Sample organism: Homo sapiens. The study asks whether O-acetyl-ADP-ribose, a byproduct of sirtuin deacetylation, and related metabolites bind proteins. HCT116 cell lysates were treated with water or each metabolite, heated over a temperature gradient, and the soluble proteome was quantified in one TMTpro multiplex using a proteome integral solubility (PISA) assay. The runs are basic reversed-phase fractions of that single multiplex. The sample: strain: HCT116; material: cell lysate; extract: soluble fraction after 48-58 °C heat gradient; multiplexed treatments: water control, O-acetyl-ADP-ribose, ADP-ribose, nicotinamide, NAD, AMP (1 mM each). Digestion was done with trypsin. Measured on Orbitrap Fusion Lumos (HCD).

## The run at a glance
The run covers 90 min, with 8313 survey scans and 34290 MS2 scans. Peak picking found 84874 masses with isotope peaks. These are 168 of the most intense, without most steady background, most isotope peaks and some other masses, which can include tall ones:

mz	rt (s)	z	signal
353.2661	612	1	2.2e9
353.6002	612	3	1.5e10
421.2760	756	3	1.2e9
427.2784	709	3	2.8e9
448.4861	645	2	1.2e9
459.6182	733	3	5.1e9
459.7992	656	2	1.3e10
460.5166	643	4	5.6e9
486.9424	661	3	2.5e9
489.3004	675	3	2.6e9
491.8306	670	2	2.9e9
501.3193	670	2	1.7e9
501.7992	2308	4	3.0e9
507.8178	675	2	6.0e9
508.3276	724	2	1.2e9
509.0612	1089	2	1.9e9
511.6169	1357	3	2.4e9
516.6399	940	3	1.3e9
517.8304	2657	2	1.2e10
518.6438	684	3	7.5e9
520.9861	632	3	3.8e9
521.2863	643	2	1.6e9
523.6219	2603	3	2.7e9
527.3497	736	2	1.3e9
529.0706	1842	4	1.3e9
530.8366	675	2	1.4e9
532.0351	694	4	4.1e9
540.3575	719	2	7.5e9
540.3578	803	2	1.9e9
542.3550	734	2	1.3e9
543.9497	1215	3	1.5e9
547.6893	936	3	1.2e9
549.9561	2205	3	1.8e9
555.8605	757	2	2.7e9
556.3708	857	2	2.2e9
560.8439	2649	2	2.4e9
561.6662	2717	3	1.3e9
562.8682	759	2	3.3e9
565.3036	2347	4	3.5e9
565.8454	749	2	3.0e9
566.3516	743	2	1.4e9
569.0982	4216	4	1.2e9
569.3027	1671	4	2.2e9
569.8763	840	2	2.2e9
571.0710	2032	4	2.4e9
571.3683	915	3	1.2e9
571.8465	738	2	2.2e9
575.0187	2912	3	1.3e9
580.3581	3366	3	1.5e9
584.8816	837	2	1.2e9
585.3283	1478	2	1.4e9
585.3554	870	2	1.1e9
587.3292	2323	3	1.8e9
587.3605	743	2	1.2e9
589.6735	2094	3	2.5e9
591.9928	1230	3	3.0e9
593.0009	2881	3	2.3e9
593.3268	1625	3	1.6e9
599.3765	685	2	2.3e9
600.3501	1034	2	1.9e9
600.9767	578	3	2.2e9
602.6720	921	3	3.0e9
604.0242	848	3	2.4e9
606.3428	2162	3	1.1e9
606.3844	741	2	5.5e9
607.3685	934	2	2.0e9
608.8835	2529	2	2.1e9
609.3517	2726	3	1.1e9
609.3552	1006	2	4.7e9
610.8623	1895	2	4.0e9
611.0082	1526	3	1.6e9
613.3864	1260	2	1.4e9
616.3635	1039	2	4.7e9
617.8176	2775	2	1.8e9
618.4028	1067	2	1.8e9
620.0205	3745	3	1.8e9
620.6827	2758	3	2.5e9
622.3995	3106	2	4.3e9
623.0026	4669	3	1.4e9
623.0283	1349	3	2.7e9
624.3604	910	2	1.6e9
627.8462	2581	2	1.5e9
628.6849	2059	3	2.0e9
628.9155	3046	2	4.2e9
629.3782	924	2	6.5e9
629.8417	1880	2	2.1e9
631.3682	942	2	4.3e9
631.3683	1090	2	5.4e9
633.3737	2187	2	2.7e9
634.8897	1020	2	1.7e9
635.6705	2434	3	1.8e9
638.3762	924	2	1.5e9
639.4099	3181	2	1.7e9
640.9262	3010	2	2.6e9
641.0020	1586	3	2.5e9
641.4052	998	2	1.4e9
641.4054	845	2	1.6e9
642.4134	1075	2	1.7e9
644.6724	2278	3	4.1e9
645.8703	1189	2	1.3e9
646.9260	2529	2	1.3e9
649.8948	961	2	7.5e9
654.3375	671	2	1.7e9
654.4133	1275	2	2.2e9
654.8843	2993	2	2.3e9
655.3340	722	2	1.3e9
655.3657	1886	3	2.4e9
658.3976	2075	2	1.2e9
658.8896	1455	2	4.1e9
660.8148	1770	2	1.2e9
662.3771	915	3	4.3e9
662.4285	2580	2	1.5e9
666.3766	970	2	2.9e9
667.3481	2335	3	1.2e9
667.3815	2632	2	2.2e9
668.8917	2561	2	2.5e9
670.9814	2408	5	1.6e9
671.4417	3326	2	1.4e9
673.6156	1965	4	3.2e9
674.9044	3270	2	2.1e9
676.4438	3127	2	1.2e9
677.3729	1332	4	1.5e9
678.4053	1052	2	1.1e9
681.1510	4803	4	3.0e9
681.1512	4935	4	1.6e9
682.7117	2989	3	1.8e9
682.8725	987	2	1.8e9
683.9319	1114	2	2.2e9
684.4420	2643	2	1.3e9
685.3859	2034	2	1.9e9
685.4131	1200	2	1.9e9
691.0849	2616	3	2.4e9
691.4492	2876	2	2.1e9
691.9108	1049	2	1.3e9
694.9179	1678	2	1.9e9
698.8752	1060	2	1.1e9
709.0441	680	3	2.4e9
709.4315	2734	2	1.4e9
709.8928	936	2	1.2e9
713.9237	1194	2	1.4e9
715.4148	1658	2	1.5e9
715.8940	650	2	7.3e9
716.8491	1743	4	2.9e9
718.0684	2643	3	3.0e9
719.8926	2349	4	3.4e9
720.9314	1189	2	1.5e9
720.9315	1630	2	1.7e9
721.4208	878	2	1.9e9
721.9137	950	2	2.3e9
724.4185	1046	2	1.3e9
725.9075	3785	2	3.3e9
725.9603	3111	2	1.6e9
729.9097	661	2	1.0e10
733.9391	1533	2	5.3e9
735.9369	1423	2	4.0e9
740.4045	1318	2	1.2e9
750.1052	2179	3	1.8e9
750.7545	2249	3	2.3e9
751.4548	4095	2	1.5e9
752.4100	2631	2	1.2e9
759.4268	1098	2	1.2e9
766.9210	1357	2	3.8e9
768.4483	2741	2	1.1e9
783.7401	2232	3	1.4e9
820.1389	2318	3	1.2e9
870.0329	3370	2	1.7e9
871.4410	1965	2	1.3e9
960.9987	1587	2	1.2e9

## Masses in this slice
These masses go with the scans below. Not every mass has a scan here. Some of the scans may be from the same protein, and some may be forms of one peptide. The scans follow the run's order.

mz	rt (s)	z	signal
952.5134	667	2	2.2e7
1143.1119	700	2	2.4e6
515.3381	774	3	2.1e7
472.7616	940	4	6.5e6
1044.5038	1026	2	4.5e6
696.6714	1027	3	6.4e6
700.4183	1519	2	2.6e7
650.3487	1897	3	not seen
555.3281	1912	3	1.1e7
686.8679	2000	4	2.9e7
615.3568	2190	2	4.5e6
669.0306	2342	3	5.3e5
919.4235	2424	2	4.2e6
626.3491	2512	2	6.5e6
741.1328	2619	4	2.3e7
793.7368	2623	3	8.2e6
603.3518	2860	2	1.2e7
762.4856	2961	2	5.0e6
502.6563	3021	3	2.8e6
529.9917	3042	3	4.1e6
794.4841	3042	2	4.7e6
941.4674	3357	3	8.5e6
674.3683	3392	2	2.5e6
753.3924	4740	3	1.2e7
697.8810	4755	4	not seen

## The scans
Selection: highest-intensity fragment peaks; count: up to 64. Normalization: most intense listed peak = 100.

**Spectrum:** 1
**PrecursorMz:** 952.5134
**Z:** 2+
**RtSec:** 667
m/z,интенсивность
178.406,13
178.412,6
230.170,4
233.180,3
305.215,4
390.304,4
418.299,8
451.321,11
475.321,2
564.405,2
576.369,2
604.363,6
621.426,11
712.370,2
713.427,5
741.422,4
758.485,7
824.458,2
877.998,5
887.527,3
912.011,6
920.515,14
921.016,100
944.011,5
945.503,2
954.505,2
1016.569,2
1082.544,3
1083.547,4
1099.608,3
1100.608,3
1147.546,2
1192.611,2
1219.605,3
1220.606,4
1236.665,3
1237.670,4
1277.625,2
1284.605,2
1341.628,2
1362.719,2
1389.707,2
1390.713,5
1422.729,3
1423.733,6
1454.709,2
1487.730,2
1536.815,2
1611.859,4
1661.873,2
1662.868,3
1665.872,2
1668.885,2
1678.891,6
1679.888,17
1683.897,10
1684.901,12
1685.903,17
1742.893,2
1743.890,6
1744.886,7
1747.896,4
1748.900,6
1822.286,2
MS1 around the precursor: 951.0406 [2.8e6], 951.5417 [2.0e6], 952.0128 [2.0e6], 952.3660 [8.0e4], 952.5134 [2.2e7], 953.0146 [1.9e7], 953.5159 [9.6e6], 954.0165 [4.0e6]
Leading candidate: [TMTpro]-IGEHM[Oxidation]EEHGIK[TMTpro], confident, 99%
Protein: Thioredoxin reductase 1, cytoplasmic (TXNRD1, Q16881)
Peak annotations: 451.32 y(1) | 564.41 y(2) | 621.43 y(3) | 758.49 y(4) | 887.53 y(5) | 1016.57 y(6) | 418.30 b(1) | 475.32 b(2) | 604.36 b(3) | 741.42 b(4) | 1099.61 y(7)-CH4SO | 1236.67 y(8)-CH4SO | 1422.73 y(10)-CH4SO | 824.46 b(5)-CH4SO | 1082.54 b(7)-CH4SO | 1219.61 b(8)-CH4SO | 1389.71 b(10)-CH4SO | 390.30 a(1) | 576.37 a(3) | 713.43 a(4) | 920.52 p-CH4SO(2+) | 305.22 cleaved tag | 1083.55 b(7)-CH4SO iso1 | 1100.61 y(7)-CH4SO iso1 | 1237.67 y(8)-CH4SO iso1

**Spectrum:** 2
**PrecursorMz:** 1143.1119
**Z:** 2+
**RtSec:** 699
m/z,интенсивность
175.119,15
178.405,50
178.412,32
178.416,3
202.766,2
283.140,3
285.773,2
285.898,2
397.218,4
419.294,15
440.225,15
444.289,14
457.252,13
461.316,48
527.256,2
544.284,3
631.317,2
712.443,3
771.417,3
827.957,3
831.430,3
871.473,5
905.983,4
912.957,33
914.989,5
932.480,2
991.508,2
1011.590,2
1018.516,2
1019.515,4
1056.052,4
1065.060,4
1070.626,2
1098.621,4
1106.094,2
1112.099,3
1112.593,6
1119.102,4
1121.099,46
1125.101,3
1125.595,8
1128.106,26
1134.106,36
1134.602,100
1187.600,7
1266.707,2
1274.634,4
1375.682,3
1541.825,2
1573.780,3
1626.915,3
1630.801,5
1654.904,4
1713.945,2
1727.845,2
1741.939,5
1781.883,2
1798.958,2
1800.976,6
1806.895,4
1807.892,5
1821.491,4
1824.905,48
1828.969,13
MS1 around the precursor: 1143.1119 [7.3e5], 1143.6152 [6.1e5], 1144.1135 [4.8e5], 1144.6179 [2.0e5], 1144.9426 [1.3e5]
Leading candidate: [TMTpro]-RPPGPTTSPASTSLSSPGQR, confident, 99%
Protein: 1-phosphatidylinositol 4,5-bisphosphate phosphodiesterase beta-3 (PLCB3, Q01970)
Peak annotations: 175.12 y(1) | 457.25 y(4) | 544.28 y(5) | 631.32 y(6) | 831.43 y(8) | 932.48 y(9) | 1019.52 y(10) | 1187.60 y(12) | 1274.63 y(13) | 1375.68 y(14) | 1573.78 y(16) | 1630.80 y(17) | 1727.85 y(18) | 1824.91 y(19) | 912.96 y(19)(2+) | 461.32 b(1) | 712.44 b(4) | 1011.59 b(7) | 1098.62 b(8) | 1266.71 b(10) | 1541.83 b(13) | 771.42 b(13)(2+) | 1654.90 b(14) | 827.96 b(14)(2+) | 1741.94 b(15) | 871.47 b(15)(2+) | 1828.97 b(16) | 914.99 b(16)(2+) | 1056.05 b(19)(2+) | 440.23 y(4)-NH3 | 527.26 y(5)-NH3 | 1806.90 y(19)-H2O | 1807.89 y(19)-NH3 | 905.98 b(16)-H2O(2+) | 1070.63 a(8) | 1626.92 a(14) | 1713.95 a(15) | 1800.98 a(16) | 1134.11 p-H2O(2+) | 1134.60 p-NH3(2+) | 283.14 int. PGQ

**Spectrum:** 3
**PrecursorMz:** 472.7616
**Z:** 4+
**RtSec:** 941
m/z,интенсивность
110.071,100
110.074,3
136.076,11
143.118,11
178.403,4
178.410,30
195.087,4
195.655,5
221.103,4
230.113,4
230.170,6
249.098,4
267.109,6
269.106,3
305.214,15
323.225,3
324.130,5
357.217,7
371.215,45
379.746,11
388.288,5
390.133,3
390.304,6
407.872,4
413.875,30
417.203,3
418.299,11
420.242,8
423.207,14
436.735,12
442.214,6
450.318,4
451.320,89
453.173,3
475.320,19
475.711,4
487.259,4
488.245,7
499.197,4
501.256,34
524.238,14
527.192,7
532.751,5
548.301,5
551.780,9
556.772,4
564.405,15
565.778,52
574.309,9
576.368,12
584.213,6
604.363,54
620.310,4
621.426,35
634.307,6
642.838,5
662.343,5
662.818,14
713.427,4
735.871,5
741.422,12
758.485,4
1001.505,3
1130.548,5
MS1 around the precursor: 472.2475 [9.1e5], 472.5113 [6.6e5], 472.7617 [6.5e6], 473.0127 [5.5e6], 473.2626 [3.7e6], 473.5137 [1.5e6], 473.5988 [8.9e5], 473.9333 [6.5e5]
Compared with scan 1, the neutral mass is about 15.99 Da lighter. The peaks in common include scan 1's b(1), b(2), b(3), b(4), y(1), y(2), y(3) and y(4).
Leading candidate: [TMTpro]-IGEHMEEHGIK[TMTpro], confident, 99%
Protein: Thioredoxin reductase 1, cytoplasmic (TXNRD1, Q16881)
Peak annotations: 451.32 y(1) | 564.41 y(2) | 621.43 y(3) | 758.49 y(4) | 379.75 y(4)(2+) | 574.31 y(7)(2+) | 642.84 y(8)(2+) | 735.87 y(10)(2+) | 418.30 b(1) | 475.32 b(2) | 604.36 b(3) | 741.42 b(4) | 371.22 b(4)(2+) | 436.74 b(5)(2+) | 1001.51 b(6) | 501.26 b(6)(2+) | 1130.55 b(7) | 565.78 b(7)(2+) | 634.31 b(8)(2+) | 423.21 b(8)(3+) | 662.82 b(9)(2+) | 442.21 b(9)(3+) | 556.77 b(7)-H2O(2+) | 390.30 a(1) | 576.37 a(3) | 713.43 a(4) | 195.09 int. HG | 249.10 int. EH-H2O | 267.11 int. EH | 269.11 int. HM | 324.13 int. GEH | 390.13 int. MEE | 453.17 int. EEHG | 527.19 int. EHME | 110.07 imm H | 305.21 cleaved tag

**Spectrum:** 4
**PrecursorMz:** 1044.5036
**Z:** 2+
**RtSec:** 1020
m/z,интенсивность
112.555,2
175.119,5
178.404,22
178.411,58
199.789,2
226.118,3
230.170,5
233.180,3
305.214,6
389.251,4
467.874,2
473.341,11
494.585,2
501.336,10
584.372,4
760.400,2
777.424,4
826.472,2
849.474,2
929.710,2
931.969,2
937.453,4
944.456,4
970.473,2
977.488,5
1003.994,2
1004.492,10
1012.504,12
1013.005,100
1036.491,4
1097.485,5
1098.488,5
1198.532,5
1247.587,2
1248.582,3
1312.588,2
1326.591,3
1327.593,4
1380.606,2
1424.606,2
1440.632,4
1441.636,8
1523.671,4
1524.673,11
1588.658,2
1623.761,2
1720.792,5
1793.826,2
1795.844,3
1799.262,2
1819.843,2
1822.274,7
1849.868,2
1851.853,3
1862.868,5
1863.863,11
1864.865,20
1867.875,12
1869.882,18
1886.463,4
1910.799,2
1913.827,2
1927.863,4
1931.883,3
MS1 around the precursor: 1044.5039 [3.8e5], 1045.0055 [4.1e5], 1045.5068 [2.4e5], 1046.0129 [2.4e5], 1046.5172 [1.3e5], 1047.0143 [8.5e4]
Leading candidate: [TMTpro]-PVM[Oxidation]NQTC[Carbamidomethyl]C[Carbamidomethyl]PQYTIR, probable, 90%
Protein: Isoform ATE1-2 of Arginyl-tRNA--protein transferase 1 (ATE1, O95260-2) (or a close relative)
Peak annotations: 175.12 y(1) | 389.25 y(3) | 777.42 y(6) | 937.45 y(7) | 1097.49 y(8) | 1198.53 y(9) | 1326.59 y(10) | 1440.63 y(11) | 501.34 b(2) | 760.40 y(6)-NH3 | 1523.67 y(12)-CH4SO | 584.37 b(3)-CH4SO | 826.47 b(5)-CH4SO | 1247.59 b(8)-CH4SO | 473.34 a(2) | 1012.50 p-CH4SO(2+) | 305.21 cleaved tag | 1098.49 y(8) iso1 | 1248.58 b(8)-CH4SO iso1 | 1327.59 y(10) iso1

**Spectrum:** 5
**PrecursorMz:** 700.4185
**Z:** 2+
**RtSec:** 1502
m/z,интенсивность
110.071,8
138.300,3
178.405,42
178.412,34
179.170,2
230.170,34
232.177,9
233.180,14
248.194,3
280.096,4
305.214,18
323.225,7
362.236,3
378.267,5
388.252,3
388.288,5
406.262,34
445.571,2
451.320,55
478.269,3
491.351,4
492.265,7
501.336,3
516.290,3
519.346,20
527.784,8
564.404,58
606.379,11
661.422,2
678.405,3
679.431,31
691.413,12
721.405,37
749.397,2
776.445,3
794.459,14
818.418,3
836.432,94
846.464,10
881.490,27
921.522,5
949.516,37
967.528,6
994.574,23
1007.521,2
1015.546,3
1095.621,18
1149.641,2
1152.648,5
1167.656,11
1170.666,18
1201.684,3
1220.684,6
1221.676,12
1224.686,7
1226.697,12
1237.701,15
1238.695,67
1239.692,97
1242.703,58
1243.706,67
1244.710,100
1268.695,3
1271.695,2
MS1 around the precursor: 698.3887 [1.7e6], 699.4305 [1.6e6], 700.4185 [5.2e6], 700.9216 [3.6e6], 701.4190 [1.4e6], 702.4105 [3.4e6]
Leading candidate: [TMTpro]-TLSDDIK[TMTpro], confident, 99%
Protein: Isoform ATE1-2 of Arginyl-tRNA--protein transferase 1 (ATE1, O95260-2) (or a close relative)
Peak annotations: 451.32 y(1) | 564.40 y(2) | 679.43 y(3) | 794.46 y(4) | 881.49 y(5) | 994.57 y(6) | 406.26 b(1) | 519.35 b(2) | 606.38 b(3) | 721.41 b(4) | 836.43 b(5) | 949.52 b(6) | 661.42 y(3)-H2O | 776.45 y(4)-H2O | 501.34 b(2)-H2O | 818.42 b(5)-H2O | 378.27 a(1) | 491.35 a(2) | 921.52 a(6) | 691.41 p-H2O(2+) | 305.21 cleaved tag

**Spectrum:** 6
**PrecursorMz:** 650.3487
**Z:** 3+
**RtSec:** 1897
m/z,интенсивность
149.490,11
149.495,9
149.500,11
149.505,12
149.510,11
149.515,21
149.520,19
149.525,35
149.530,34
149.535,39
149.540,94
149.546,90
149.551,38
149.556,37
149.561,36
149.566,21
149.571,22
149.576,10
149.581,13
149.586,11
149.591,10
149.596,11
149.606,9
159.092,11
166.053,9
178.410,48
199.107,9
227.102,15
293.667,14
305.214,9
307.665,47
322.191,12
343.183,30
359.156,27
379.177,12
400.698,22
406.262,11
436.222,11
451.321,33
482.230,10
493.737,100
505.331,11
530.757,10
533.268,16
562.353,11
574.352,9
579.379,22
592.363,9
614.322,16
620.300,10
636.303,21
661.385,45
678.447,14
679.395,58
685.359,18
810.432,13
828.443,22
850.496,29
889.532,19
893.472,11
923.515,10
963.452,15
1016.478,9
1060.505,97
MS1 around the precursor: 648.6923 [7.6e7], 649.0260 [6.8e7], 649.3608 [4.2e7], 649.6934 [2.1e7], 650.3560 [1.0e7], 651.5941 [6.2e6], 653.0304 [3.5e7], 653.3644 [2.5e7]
Leading candidate: [TMTpro]-DGHAWDIGDVQK[TMTpro], confident, 99%
Protein: NACHT, LRR and PYD domains-containing protein 7 (NLRP7, Q8WX94)
Peak annotations: 451.32 y(1) | 579.38 y(2) | 678.45 y(3) | 850.50 y(5) | 614.32 b(3) | 307.67 b(3)(2+) | 685.36 b(4) | 343.18 b(4)(2+) | 436.22 b(5)(2+) | 493.74 b(6)(2+) | 636.30 b(9)(2+) | 562.35 y(2)-NH3 | 159.09 imm W | 305.21 cleaved tag

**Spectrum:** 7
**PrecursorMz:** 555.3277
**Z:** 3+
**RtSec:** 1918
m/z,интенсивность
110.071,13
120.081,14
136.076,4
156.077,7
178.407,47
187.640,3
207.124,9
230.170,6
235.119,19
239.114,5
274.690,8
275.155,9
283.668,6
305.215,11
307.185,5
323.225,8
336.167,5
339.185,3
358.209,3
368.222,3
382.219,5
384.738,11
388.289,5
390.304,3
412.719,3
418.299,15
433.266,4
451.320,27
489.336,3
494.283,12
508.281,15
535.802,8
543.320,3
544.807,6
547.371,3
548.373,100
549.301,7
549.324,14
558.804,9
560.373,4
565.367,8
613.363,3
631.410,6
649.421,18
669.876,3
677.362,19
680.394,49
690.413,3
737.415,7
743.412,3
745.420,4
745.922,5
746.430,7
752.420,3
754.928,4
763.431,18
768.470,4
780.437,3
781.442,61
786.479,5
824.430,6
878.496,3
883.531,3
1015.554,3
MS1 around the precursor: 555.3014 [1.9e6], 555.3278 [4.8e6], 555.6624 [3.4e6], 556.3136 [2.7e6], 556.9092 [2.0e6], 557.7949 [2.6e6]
Leading candidate: [TMTpro]-LFDTPHTPK[TMTpro], confident, 99%
Protein: Wee1-like protein kinase (WEE1, P30291)
Peak annotations: 451.32 y(1) | 548.37 y(2) | 274.69 y(2)(2+) | 649.42 y(3) | 786.48 y(4) | 883.53 y(5) | 418.30 b(1) | 565.37 b(2) | 680.39 b(3) | 781.44 b(4) | 878.50 b(5) | 1015.55 b(6) | 508.28 b(6)(2+) | 558.80 b(7)(2+) | 631.41 y(3)-H2O | 768.47 y(4)-H2O | 384.74 y(4)-H2O(2+) | 433.27 y(5)-H2O(2+) | 763.43 b(4)-H2O | 390.30 a(1) | 549.32 p-H2O(3+) | 207.12 int. PH-CO | 235.12 int. PH | 239.11 int. HT | 336.17 int. TPH | 110.07 imm H | 120.08 imm F | 305.22 cleaved tag

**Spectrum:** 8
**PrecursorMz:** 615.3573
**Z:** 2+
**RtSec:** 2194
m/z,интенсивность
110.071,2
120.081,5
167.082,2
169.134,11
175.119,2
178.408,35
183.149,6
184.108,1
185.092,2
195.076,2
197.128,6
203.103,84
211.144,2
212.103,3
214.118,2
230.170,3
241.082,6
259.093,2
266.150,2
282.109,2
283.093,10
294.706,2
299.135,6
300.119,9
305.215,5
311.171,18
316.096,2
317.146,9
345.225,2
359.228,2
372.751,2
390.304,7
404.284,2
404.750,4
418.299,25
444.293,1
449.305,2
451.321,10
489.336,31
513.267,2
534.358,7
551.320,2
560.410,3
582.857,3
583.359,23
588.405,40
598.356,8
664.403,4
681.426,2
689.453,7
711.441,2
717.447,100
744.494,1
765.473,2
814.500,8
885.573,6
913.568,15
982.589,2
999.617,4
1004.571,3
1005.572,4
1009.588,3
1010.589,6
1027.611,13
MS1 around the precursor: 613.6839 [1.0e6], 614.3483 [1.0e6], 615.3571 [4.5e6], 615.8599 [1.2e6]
Leading candidate: [TMTpro]-IAVEPVNPS, confident, 99%
Protein: 116 kDa U5 small nuclear ribonucleoprotein component (EFTUD2, Q15029)
Peak annotations: 203.10 y(2) | 317.15 y(3) | 513.27 y(5) | 418.30 b(1) | 489.34 b(2) | 588.41 b(3) | 717.45 b(4) | 814.50 b(5) | 913.57 b(6) | 1027.61 b(7) | 185.09 y(2)-H2O | 299.14 y(3)-H2O | 300.12 y(3)-NH3 | 1010.59 b(7)-NH3 | 390.30 a(1) | 560.41 a(3) | 689.45 a(4) | 885.57 a(6) | 999.62 a(7) | 169.13 int. PV-CO | 184.11 int. NP-CO | 197.13 int. PV | 212.10 int. NP | 214.12 int. VN | 311.17 int. PVN | 305.22 cleaved tag

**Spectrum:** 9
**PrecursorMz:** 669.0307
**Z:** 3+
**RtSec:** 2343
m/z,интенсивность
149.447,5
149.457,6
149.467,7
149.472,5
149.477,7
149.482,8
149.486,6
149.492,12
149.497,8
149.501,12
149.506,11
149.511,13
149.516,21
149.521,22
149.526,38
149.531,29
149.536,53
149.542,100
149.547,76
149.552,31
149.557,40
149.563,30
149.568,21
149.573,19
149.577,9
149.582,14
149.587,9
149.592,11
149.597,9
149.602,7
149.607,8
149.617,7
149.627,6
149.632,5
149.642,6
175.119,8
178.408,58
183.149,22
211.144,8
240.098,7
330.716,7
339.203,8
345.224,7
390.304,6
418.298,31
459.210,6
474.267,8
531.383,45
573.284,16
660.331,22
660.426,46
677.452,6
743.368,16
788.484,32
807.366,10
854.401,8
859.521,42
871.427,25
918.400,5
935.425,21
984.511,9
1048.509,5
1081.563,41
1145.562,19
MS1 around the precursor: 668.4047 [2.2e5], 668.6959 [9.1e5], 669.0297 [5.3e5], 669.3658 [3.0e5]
Leading candidate: [TMTpro]-LIEQAPIQM[Oxidation]GEEAVR selected as M+1, confident, 99%
Protein: Telomere-associated protein RIF1 (RIF1, Q5UIP0)
Peak annotations: 175.12 y(1) | 345.22 y(3) | 474.27 y(4) | 660.33 y(6) | 807.37 y(7) | 935.43 y(8) | 1048.51 y(9) | 1145.56 y(10) | 573.28 y(10)(2+) | 418.30 b(1) | 531.38 b(2) | 660.43 b(3) | 788.48 b(4) | 859.52 b(5) | 743.37 y(7)-CH4SO | 871.43 y(8)-CH4SO | 918.40 y(8)-NH3 | 459.21 y(8)-H2O(2+) | 984.51 y(9)-CH4SO | 1081.56 y(10)-CH4SO | 390.30 a(1) | 339.20 int. PIQ

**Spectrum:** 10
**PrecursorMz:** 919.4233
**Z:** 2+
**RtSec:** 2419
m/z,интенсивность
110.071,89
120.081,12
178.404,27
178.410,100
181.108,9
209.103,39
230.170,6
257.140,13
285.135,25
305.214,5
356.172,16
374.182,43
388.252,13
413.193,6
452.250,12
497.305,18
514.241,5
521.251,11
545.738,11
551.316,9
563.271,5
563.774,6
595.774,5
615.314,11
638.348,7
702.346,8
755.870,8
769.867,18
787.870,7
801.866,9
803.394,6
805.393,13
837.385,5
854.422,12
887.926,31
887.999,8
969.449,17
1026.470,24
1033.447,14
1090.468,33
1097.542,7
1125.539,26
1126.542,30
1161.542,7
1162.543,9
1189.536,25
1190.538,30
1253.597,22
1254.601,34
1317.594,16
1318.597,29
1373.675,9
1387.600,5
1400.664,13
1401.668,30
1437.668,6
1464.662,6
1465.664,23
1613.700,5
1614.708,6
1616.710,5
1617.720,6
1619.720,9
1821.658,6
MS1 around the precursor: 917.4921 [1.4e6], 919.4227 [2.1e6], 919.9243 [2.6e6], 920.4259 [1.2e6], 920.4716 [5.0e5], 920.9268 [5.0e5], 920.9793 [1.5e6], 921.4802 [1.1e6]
Leading candidate: [TMTpro]-M[Oxidation]YSTDDGVQFHAF, confident, 99%
Protein: 116 kDa U5 small nuclear ribonucleoprotein component (EFTUD2, Q15029)
Peak annotations: 374.18 y(3) | 521.25 y(4) | 805.39 y(7) | 452.25 b(1) | 615.31 b(2) | 702.35 b(3) | 803.39 b(4) | 1033.45 b(6) | 1090.47 b(7) | 1189.54 b(8) | 1317.59 b(9) | 1464.66 b(10) | 356.17 y(3)-H2O | 551.32 b(2)-CH4SO | 638.35 b(3)-CH4SO | 854.42 b(5)-CH4SO | 969.45 b(6)-CH4SO | 1026.47 b(7)-CH4SO | 1125.54 b(8)-CH4SO | 1253.60 b(9)-CH4SO | 1400.66 b(10)-CH4SO | 1161.54 a(8) | 413.19 int. QFH | 110.07 imm H | 120.08 imm F | 305.21 cleaved tag | 1126.54 b(8)-CH4SO iso1 | 1162.54 a(8) iso1 | 1190.54 b(8) iso1

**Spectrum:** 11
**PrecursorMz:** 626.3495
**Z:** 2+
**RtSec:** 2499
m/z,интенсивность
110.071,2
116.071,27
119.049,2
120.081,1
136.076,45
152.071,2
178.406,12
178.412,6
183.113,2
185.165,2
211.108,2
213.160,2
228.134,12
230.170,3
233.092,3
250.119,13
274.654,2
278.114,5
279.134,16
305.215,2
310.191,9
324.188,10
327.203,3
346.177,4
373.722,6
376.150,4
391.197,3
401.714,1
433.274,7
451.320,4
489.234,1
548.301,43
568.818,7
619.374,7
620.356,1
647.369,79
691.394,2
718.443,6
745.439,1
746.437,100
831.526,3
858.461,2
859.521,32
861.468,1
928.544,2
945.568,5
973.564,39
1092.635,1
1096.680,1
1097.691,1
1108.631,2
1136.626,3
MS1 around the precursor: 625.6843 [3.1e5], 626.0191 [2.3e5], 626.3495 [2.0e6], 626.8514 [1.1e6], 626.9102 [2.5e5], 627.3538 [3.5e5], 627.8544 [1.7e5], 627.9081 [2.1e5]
Leading candidate: [TMTpro]-QDVVLNYP, confident, 99%
Protein: 116 kDa U5 small nuclear ribonucleoprotein component (EFTUD2, Q15029)
Peak annotations: 116.07 y(1) | 279.13 y(2) | 433.27 b(1) | 548.30 b(2) | 647.37 b(3) | 746.44 b(4) | 859.52 b(5) | 973.56 b(6) | 1136.63 b(7) | 376.15 y(3)-NH3 | 489.23 y(4)-NH3 | 619.37 a(3) | 718.44 a(4) | 831.53 a(5) | 945.57 a(6) | 1108.63 a(7) | 185.17 int. VL-CO | 213.16 int. VL | 228.13 int. LN | 250.12 int. NY-CO | 278.11 int. NY | 327.20 int. VLN | 391.20 int. LNY | 136.08 imm Y | 305.22 cleaved tag

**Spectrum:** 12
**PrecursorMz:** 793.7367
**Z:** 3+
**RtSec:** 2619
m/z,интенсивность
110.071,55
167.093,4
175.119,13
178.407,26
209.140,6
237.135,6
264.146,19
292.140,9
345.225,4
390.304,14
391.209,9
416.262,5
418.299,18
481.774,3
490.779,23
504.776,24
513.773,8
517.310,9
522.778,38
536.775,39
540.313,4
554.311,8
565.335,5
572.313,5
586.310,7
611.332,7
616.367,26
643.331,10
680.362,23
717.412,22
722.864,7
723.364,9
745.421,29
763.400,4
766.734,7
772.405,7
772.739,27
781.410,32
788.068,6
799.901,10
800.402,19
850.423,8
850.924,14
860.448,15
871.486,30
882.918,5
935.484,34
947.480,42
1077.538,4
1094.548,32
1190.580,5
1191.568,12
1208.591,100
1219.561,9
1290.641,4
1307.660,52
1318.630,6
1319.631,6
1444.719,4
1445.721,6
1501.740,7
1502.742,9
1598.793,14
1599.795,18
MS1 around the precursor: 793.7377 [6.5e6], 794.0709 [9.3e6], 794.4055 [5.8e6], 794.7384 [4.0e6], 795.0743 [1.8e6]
Leading candidate: [TMTpro]-IM[Oxidation]DTPGHVNFSDEVTAGLR, confident, 99%
Protein: 116 kDa U5 small nuclear ribonucleoprotein component (EFTUD2, Q15029)
Peak annotations: 175.12 y(1) | 345.23 y(3) | 416.26 y(4) | 517.31 y(5) | 745.42 y(7) | 860.45 y(8) | 947.48 y(9) | 1094.55 y(10) | 1208.59 y(11) | 1307.66 y(12) | 1444.72 y(13) | 722.86 y(13)(2+) | 1501.74 y(14) | 1598.79 y(15) | 799.90 y(15)(2+) | 850.42 y(16)(2+) | 418.30 b(1) | 565.34 b(2) | 680.36 b(3) | 781.41 b(4) | 935.48 b(6) | 536.78 b(7)(2+) | 586.31 b(8)(2+) | 643.33 b(9)(2+) | 1190.58 y(11)-H2O | 1191.57 y(11)-NH3 | 1290.64 y(12)-NH3 | 616.37 b(3)-CH4SO | 717.41 b(4)-CH4SO | 763.40 b(4)-H2O | 871.49 b(6)-CH4SO | 390.30 a(1) | 772.41 p-CH4SO(3+) | 788.07 p-NH3(3+) | 209.14 int. HV-CO | 237.14 int. HV | 292.14 int. PGH | 391.21 int. PGHV | 110.07 imm H | 723.36 y(13)(2+) iso1 | 800.40 y(15)(2+) iso1 | 850.92 y(16)(2+) iso1 | 1445.72 y(13) iso1 | 1502.74 y(14) iso1 | 1599.80 y(15) iso1

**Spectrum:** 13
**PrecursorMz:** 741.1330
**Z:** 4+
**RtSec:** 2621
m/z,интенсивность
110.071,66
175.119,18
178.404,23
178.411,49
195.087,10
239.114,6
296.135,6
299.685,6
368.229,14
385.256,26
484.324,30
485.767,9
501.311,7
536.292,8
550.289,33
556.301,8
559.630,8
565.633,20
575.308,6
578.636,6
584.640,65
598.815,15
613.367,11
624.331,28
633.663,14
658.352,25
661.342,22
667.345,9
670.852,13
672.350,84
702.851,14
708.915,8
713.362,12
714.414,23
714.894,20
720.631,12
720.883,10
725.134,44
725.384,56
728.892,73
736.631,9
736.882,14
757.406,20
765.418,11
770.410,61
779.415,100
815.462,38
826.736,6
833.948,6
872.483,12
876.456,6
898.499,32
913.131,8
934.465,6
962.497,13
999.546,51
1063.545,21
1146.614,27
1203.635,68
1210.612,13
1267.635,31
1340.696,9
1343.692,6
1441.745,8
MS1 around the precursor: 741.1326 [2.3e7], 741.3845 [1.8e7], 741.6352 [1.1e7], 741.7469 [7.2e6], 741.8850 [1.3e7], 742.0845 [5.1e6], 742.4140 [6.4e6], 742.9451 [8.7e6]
Leading candidate: [TMTpro]-GRPPEEEPFITHGFTM[Oxidation]TTEVPLR, confident, 99%
Protein: 1-phosphatidylinositol 4,5-bisphosphate phosphodiesterase beta-3 (PLCB3, Q01970)
Peak annotations: 175.12 y(1) | 385.26 y(3) | 484.32 y(4) | 613.37 y(5) | 714.41 y(6) | 815.46 y(7) | 962.50 y(8) | 1063.55 y(9) | 1210.61 y(10) | 1267.64 y(11) | 702.85 y(12)(2+) | 485.77 b(6)(2+) | 550.29 b(7)(2+) | 598.82 b(8)(2+) | 1343.69 b(9) | 672.35 b(9)(2+) | 728.89 b(10)(2+) | 779.42 b(11)(2+) | 565.63 b(12)(3+) | 876.46 b(13)(2+) | 584.64 b(13)(3+) | 633.66 b(14)(3+) | 667.35 b(15)(3+) | 826.74 b(19)(3+) | 368.23 y(3)-NH3 | 898.50 y(8)-CH4SO | 999.55 y(9)-CH4SO | 1146.61 y(10)-CH4SO | 1203.64 y(11)-CH4SO | 1340.70 y(12)-CH4SO | 670.85 y(12)-CH4SO(2+) | 1441.75 y(13)-CH4SO | 501.31 b(2)-NH3 | 299.69 b(3)-NH3(2+) | 770.41 b(11)-H2O(2+) | 725.13 p-CH4SO(4+) | 736.63 p-H2O(4+) | 736.88 p-NH3(4+) | 195.09 int. HG | 239.11 int. TH | 296.14 int. THG | 110.07 imm H | 725.38 p-CH4SO(4+) iso1

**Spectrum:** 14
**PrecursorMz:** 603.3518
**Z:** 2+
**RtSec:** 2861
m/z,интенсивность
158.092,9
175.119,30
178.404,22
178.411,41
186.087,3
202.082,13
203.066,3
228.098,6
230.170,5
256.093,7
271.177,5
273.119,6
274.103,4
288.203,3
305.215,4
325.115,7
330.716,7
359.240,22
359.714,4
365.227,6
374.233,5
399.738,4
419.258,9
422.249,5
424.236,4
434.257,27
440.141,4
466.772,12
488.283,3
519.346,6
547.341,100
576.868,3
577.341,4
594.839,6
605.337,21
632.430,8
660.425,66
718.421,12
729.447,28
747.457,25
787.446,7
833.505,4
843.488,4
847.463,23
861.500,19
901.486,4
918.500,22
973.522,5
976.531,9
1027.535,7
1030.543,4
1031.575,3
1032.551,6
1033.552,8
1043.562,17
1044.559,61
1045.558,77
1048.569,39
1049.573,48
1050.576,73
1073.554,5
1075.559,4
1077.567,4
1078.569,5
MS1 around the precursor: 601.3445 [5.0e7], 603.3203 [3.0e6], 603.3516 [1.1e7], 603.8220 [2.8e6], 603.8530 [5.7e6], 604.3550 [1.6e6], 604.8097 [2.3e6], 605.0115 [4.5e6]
Leading candidate: [TMTpro]-NWIEALR, confident, 99%
Protein: TRIO and F-actin-binding protein (TRIOBP, Q9H2D6)
Peak annotations: 175.12 y(1) | 288.20 y(2) | 359.24 y(3) | 488.28 y(4) | 787.45 y(6) | 419.26 b(1) | 605.34 b(2) | 718.42 b(3) | 847.46 b(4) | 918.50 b(5) | 1031.58 b(6) | 158.09 y(1)-NH3 | 271.18 y(2)-NH3 | 577.34 a(2) | 594.84 p-NH3(2+) | 305.22 cleaved tag

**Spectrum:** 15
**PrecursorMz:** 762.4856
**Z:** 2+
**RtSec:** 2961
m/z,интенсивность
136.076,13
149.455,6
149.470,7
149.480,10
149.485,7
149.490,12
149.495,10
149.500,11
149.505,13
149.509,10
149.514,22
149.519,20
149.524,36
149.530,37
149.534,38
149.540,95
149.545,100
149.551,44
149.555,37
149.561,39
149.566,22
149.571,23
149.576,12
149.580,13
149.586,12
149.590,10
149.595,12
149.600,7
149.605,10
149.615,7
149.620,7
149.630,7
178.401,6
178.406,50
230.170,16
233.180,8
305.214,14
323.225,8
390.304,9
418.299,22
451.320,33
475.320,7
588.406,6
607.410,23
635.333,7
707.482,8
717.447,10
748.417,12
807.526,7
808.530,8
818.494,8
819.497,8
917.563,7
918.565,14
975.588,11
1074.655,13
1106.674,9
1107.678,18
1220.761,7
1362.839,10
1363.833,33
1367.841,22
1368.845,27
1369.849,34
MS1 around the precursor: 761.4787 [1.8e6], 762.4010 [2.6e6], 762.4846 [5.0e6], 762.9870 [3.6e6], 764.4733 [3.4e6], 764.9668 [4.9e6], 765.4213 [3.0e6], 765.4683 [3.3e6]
Leading candidate: [TMTpro]-IGLETVGVK[TMTpro], probable, 90%
Protein: Thioredoxin reductase 1, cytoplasmic (TXNRD1, Q16881)
Peak annotations: 451.32 y(1) | 607.41 y(3) | 807.53 y(5) | 1106.67 y(8) | 418.30 b(1) | 475.32 b(2) | 588.41 b(3) | 717.45 b(4) | 818.49 b(5) | 917.56 b(6) | 918.57 y(6)-H2O | 390.30 a(1) | 305.21 cleaved tag

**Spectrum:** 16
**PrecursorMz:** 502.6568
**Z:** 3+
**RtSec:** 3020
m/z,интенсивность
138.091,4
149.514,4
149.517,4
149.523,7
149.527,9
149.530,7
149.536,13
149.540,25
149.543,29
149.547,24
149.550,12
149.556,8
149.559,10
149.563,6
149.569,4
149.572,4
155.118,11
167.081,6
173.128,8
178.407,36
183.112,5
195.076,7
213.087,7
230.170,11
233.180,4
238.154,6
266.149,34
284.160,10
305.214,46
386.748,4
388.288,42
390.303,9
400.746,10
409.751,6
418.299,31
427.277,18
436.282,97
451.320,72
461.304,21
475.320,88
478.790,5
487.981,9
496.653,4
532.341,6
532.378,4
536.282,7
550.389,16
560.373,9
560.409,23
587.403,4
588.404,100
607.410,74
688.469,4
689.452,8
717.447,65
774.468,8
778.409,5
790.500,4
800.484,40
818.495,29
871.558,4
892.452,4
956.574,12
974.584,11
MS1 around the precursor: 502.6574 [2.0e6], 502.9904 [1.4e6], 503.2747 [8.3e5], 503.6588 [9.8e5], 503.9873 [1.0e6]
Leading candidate: not identified

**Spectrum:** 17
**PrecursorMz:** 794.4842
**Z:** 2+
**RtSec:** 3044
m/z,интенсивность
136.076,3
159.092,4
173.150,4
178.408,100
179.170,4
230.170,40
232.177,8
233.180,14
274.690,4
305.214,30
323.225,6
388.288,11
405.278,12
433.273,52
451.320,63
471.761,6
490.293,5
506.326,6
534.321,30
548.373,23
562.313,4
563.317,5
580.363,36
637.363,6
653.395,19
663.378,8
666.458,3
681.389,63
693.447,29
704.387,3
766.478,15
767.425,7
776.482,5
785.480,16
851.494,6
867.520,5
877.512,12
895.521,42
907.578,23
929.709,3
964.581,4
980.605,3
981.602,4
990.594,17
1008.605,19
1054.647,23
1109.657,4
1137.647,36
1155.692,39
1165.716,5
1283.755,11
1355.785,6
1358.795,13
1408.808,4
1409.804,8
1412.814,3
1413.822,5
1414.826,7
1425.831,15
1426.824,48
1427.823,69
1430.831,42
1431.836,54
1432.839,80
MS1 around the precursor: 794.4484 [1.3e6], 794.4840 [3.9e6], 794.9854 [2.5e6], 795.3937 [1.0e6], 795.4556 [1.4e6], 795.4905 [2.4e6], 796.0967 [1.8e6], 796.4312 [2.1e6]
Leading candidate: [TMTpro]-QTFITLEK[TMTpro], confident, 99%
Protein: Telomere-associated protein RIF1 (RIF1, Q5UIP0)
Peak annotations: 451.32 y(1) | 580.36 y(2) | 693.45 y(3) | 907.58 y(5) | 1054.65 y(6) | 1155.69 y(7) | 433.27 b(1) | 534.32 b(2) | 681.39 b(3) | 895.52 b(5) | 1008.61 b(6) | 1137.65 b(7) | 776.48 y(4)-H2O | 663.38 b(3)-H2O | 877.51 b(5)-H2O | 990.59 b(6)-H2O | 405.28 a(1) | 506.33 a(2) | 653.40 a(3) | 980.61 a(6) | 1109.66 a(7) | 785.48 p-H2O(2+) | 305.21 cleaved tag | 981.60 a(6) iso1

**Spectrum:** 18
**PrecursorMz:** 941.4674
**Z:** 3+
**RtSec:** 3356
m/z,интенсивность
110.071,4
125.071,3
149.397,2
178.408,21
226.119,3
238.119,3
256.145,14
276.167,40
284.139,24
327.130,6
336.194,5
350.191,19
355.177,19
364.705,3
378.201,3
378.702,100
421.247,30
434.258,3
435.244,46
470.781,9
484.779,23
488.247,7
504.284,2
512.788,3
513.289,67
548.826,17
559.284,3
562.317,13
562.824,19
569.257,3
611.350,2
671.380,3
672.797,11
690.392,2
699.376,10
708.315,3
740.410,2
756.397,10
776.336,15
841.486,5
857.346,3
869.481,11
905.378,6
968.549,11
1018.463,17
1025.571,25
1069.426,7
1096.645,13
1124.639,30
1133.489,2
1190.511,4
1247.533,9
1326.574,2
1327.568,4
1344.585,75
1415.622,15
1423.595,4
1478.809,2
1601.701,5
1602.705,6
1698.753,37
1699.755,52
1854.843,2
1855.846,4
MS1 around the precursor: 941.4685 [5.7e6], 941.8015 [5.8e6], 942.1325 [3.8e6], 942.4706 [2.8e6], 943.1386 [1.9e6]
Leading candidate: [TMTpro]-EGAHGLVGVPWAPGGDLEGC[Carbamidomethyl]APDTR, confident, 99%
Protein: E3 ubiquitin-protein ligase RNF149 (RNF149, Q8NC42)
Peak annotations: 276.17 y(2) | 488.25 y(4) | 559.28 y(5) | 776.34 y(7) | 905.38 y(8) | 1018.46 y(9) | 1133.49 y(10) | 1190.51 y(11) | 1247.53 y(12) | 1344.59 y(13) | 672.80 y(13)(2+) | 1415.62 y(14) | 708.32 y(14)(2+) | 1601.70 y(15) | 1698.75 y(16) | 1854.84 y(18) | 434.26 b(1) | 562.32 b(3) | 699.38 b(4) | 350.19 b(4)(2+) | 756.40 b(5) | 378.70 b(5)(2+) | 869.48 b(6) | 435.24 b(6)(2+) | 968.55 b(7) | 484.78 b(7)(2+) | 1025.57 b(8) | 513.29 b(8)(2+) | 1124.64 b(9) | 562.82 b(9)(2+) | 611.35 b(10)(2+) | 1478.81 b(12) | 1326.57 y(13)-H2O | 1327.57 y(13)-NH3 | 504.28 b(8)-H2O(2+) | 671.38 a(4) | 841.49 a(6) | 1096.65 a(9) | 226.12 int. APG | 256.15 int. PW-CO | 284.14 int. PW | 327.13 int. PGGD | 355.18 int. PWA | 569.26 int. PGGDLE | 110.07 imm H | 1602.71 y(15) iso1 | 1699.76 y(16) iso1 | 1855.85 y(18) iso1

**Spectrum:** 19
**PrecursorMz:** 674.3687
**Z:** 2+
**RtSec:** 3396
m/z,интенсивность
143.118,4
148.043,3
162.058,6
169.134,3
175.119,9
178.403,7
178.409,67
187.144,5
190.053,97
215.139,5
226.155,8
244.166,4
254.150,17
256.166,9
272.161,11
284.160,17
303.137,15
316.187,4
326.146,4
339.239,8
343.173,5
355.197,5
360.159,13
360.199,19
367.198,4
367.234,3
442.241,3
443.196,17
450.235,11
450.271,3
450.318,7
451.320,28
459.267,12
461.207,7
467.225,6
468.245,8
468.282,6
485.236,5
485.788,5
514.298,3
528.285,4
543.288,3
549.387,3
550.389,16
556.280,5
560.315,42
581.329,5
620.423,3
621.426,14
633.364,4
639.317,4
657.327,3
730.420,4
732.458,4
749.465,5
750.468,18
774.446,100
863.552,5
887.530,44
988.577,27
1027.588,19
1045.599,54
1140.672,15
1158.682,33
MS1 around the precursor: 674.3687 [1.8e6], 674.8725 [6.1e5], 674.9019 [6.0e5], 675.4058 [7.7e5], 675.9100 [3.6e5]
Leading candidate: [Acetyl]-M[Oxidation]LGTITITVGQR, confident, 99%
Protein: Isoform 2 of A-kinase anchor protein 12 (AKAP12, Q02952-2)
Peak annotations: 175.12 y(1) | 360.20 y(3) | 459.27 y(4) | 560.32 y(5) | 774.45 y(7) | 887.53 y(8) | 988.58 y(9) | 1045.60 y(10) | 1158.68 y(11) | 190.05 b(1) | 303.14 b(2) | 360.16 b(3) | 461.21 b(4) | 343.17 y(3)-NH3 | 442.24 y(4)-NH3 | 543.29 y(5)-NH3 | 485.79 y(9)-H2O(2+) | 1027.59 y(10)-H2O | 514.30 y(10)-H2O(2+) | 1140.67 y(11)-H2O | 443.20 b(4)-H2O | 556.28 b(5)-H2O | 657.33 b(6)-H2O | 162.06 a(1) | 187.14 int. TI-CO | 215.14 int. TI | 254.15 int. LGT-H2O | 272.16 int. LGT | 316.19 int. TIT

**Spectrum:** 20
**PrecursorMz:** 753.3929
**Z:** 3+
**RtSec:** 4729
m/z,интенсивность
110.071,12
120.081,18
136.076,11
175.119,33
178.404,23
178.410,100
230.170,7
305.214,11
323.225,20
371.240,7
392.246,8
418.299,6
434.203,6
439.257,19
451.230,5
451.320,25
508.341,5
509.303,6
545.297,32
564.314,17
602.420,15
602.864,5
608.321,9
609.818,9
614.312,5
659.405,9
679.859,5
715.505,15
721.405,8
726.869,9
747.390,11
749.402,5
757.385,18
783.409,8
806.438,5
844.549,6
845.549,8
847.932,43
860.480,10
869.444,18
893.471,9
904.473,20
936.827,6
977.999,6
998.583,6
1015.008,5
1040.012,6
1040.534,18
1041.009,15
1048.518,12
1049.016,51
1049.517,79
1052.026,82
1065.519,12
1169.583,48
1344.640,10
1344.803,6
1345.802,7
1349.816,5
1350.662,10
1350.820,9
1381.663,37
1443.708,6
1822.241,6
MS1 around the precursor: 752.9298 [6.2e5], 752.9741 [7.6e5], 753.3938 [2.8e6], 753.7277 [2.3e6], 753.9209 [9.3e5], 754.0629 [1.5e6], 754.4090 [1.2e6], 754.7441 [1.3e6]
Leading candidate: [TMTpro]-SESIRPDEFSLEIFER, confident, 99%
Protein: 1-phosphatidylinositol 4,5-bisphosphate phosphodiesterase beta-3 (PLCB3, Q01970)
Peak annotations: 175.12 y(1) | 451.23 y(3) | 564.31 y(4) | 806.44 y(6) | 893.47 y(7) | 1040.53 y(8) | 1169.58 y(9) | 1381.66 y(11) | 869.44 y(14)(2+) | 392.25 b(1) | 608.32 b(3) | 721.41 b(4) | 439.26 b(5)(2+) | 545.30 b(7)(2+) | 609.82 b(8)(2+) | 726.87 b(10)(2+) | 783.41 b(11)(2+) | 847.93 b(12)(2+) | 904.47 b(13)(2+) | 978.00 b(14)(2+) | 434.20 y(3)-NH3 | 860.48 b(5)-NH3 | 747.39 p-H2O(3+) | 120.08 imm F | 305.21 cleaved tag

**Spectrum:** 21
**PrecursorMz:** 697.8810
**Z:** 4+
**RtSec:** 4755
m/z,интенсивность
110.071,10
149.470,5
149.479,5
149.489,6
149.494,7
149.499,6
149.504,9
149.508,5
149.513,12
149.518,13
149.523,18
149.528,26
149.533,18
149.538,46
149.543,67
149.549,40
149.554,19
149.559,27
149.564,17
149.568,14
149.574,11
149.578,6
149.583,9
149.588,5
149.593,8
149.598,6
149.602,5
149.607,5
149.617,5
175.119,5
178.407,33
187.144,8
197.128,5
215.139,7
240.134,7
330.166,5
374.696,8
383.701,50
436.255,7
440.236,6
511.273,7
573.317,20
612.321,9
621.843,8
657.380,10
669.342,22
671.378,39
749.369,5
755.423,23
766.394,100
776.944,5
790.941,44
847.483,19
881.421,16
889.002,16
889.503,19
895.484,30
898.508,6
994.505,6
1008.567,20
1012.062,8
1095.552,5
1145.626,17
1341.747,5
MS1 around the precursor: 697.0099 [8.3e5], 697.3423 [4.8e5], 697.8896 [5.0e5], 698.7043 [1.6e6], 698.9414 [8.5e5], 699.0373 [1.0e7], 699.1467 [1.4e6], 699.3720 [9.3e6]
Leading candidate: [TMTpro]-SLFQDIHPVPAALTLDPGTAHQR, confident, 99%
Protein: E3 ubiquitin-protein ligase TRIM62 (TRIM62, Q9BVG3)
Peak annotations: 175.12 y(1) | 440.24 y(3) | 511.27 y(4) | 612.32 y(5) | 669.34 y(6) | 766.39 y(7) | 383.70 y(7)(2+) | 881.42 y(8) | 994.51 y(9) | 1095.55 y(10) | 895.48 b(5) | 1008.57 b(6) | 1145.63 b(7) | 573.32 b(7)(2+) | 621.84 b(8)(2+) | 1341.75 b(9) | 671.38 b(9)(2+) | 755.42 b(11)(2+) | 790.94 b(12)(2+) | 847.48 b(13)(2+) | 1012.06 b(16)(2+) | 749.37 y(7)-NH3 | 374.70 y(7)-H2O(2+) | 889.00 b(14)-H2O(2+) | 187.14 int. LT-CO | 197.13 int. PV | 215.14 int. LT | 240.13 int. PAA | 330.17 int. TLD | 436.26 int. PVPAA | 110.07 imm H | 889.50 b(14)-H2O(2+) iso1

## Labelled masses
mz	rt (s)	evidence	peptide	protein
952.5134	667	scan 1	[TMTpro]-IGEHM[Oxidation]EEHGIK[TMTpro]	TXNRD1
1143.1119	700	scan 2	[TMTpro]-RPPGPTTSPASTSLSSPGQR	PLCB3
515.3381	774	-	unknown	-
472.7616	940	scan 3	[TMTpro]-IGEHMEEHGIK[TMTpro]	TXNRD1
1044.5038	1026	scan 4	[TMTpro]-PVM[Oxidation]NQTC[Carbamidomethyl]C[Carbamidomethyl]PQYTIR	ATE1 (or a close relative)
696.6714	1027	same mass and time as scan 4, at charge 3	[TMTpro]-PVM[Oxidation]NQTC[Carbamidomethyl]C[Carbamidomethyl]PQYTIR	ATE1 (or a close relative)
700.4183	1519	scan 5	[TMTpro]-TLSDDIK[TMTpro]	ATE1 (or a close relative)
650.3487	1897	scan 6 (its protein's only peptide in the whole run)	[TMTpro]-DGHAWDIGDVQK[TMTpro]	NLRP7 (rests on one peptide)
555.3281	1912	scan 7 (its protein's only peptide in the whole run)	[TMTpro]-LFDTPHTPK[TMTpro]	WEE1 (rests on one peptide)
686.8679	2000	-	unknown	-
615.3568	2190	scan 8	[TMTpro]-IAVEPVNPS	EFTUD2
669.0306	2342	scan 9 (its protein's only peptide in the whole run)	[TMTpro]-LIEQAPIQM[Oxidation]GEEAVR selected as M+1	RIF1 (rests on one peptide)
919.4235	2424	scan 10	[TMTpro]-M[Oxidation]YSTDDGVQFHAF	EFTUD2
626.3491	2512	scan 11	[TMTpro]-QDVVLNYP	EFTUD2
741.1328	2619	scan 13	[TMTpro]-GRPPEEEPFITHGFTM[Oxidation]TTEVPLR	PLCB3
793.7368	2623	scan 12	[TMTpro]-IM[Oxidation]DTPGHVNFSDEVTAGLR	EFTUD2
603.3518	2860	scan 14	[TMTpro]-NWIEALR	TRIOBP
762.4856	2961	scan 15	[TMTpro]-IGLETVGVK[TMTpro]	TXNRD1
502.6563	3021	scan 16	unknown	-
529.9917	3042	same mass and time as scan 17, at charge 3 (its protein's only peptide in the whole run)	[TMTpro]-QTFITLEK[TMTpro]	RIF1 (rests on one peptide)
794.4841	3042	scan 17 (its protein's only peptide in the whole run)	[TMTpro]-QTFITLEK[TMTpro]	RIF1 (rests on one peptide)
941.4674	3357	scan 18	[TMTpro]-EGAHGLVGVPWAPGGDLEGC[Carbamidomethyl]APDTR	RNF149
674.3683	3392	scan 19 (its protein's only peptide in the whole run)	[Acetyl]-M[Oxidation]LGTITITVGQR	AKAP12 (rests on one peptide)
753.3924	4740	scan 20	[TMTpro]-SESIRPDEFSLEIFER	PLCB3
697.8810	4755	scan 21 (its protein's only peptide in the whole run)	[TMTpro]-SLFQDIHPVPAALTLDPGTAHQR	TRIM62 (rests on one peptide)

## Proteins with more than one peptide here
- Scans 1, 3 and 15: 2 peptides of Thioredoxin reductase 1, cytoplasmic (TXNRD1, Q16881). These scans cover residues 386-396 and 450-458 of its 649 residues.
- Scans 2, 13 and 20: 3 peptides of 1-phosphatidylinositol 4,5-bisphosphate phosphodiesterase beta-3 (PLCB3, Q01970). These scans cover residues 200-215, 368-390 and 919-938 of its 1234 residues.
- Scans 4 and 5: 2 peptides of Isoform ATE1-2 of Arginyl-tRNA--protein transferase 1 (ATE1, O95260-2). These scans cover residues 65-78 and 142-148 of its 518 residues. Each could also come from a close relative.
- Scans 8, 10, 11 and 12: 4 peptides of 116 kDa U5 small nuclear ribonucleoprotein component (EFTUD2, Q15029). These scans cover residues 202-220, 481-493, 590-598 and 964-971 of its 972 residues.
- Scans 9 and 17: 2 peptides of Telomere-associated protein RIF1 (RIF1, Q5UIP0). These scans cover residues 169-183 and 1219-1226 of its 2472 residues.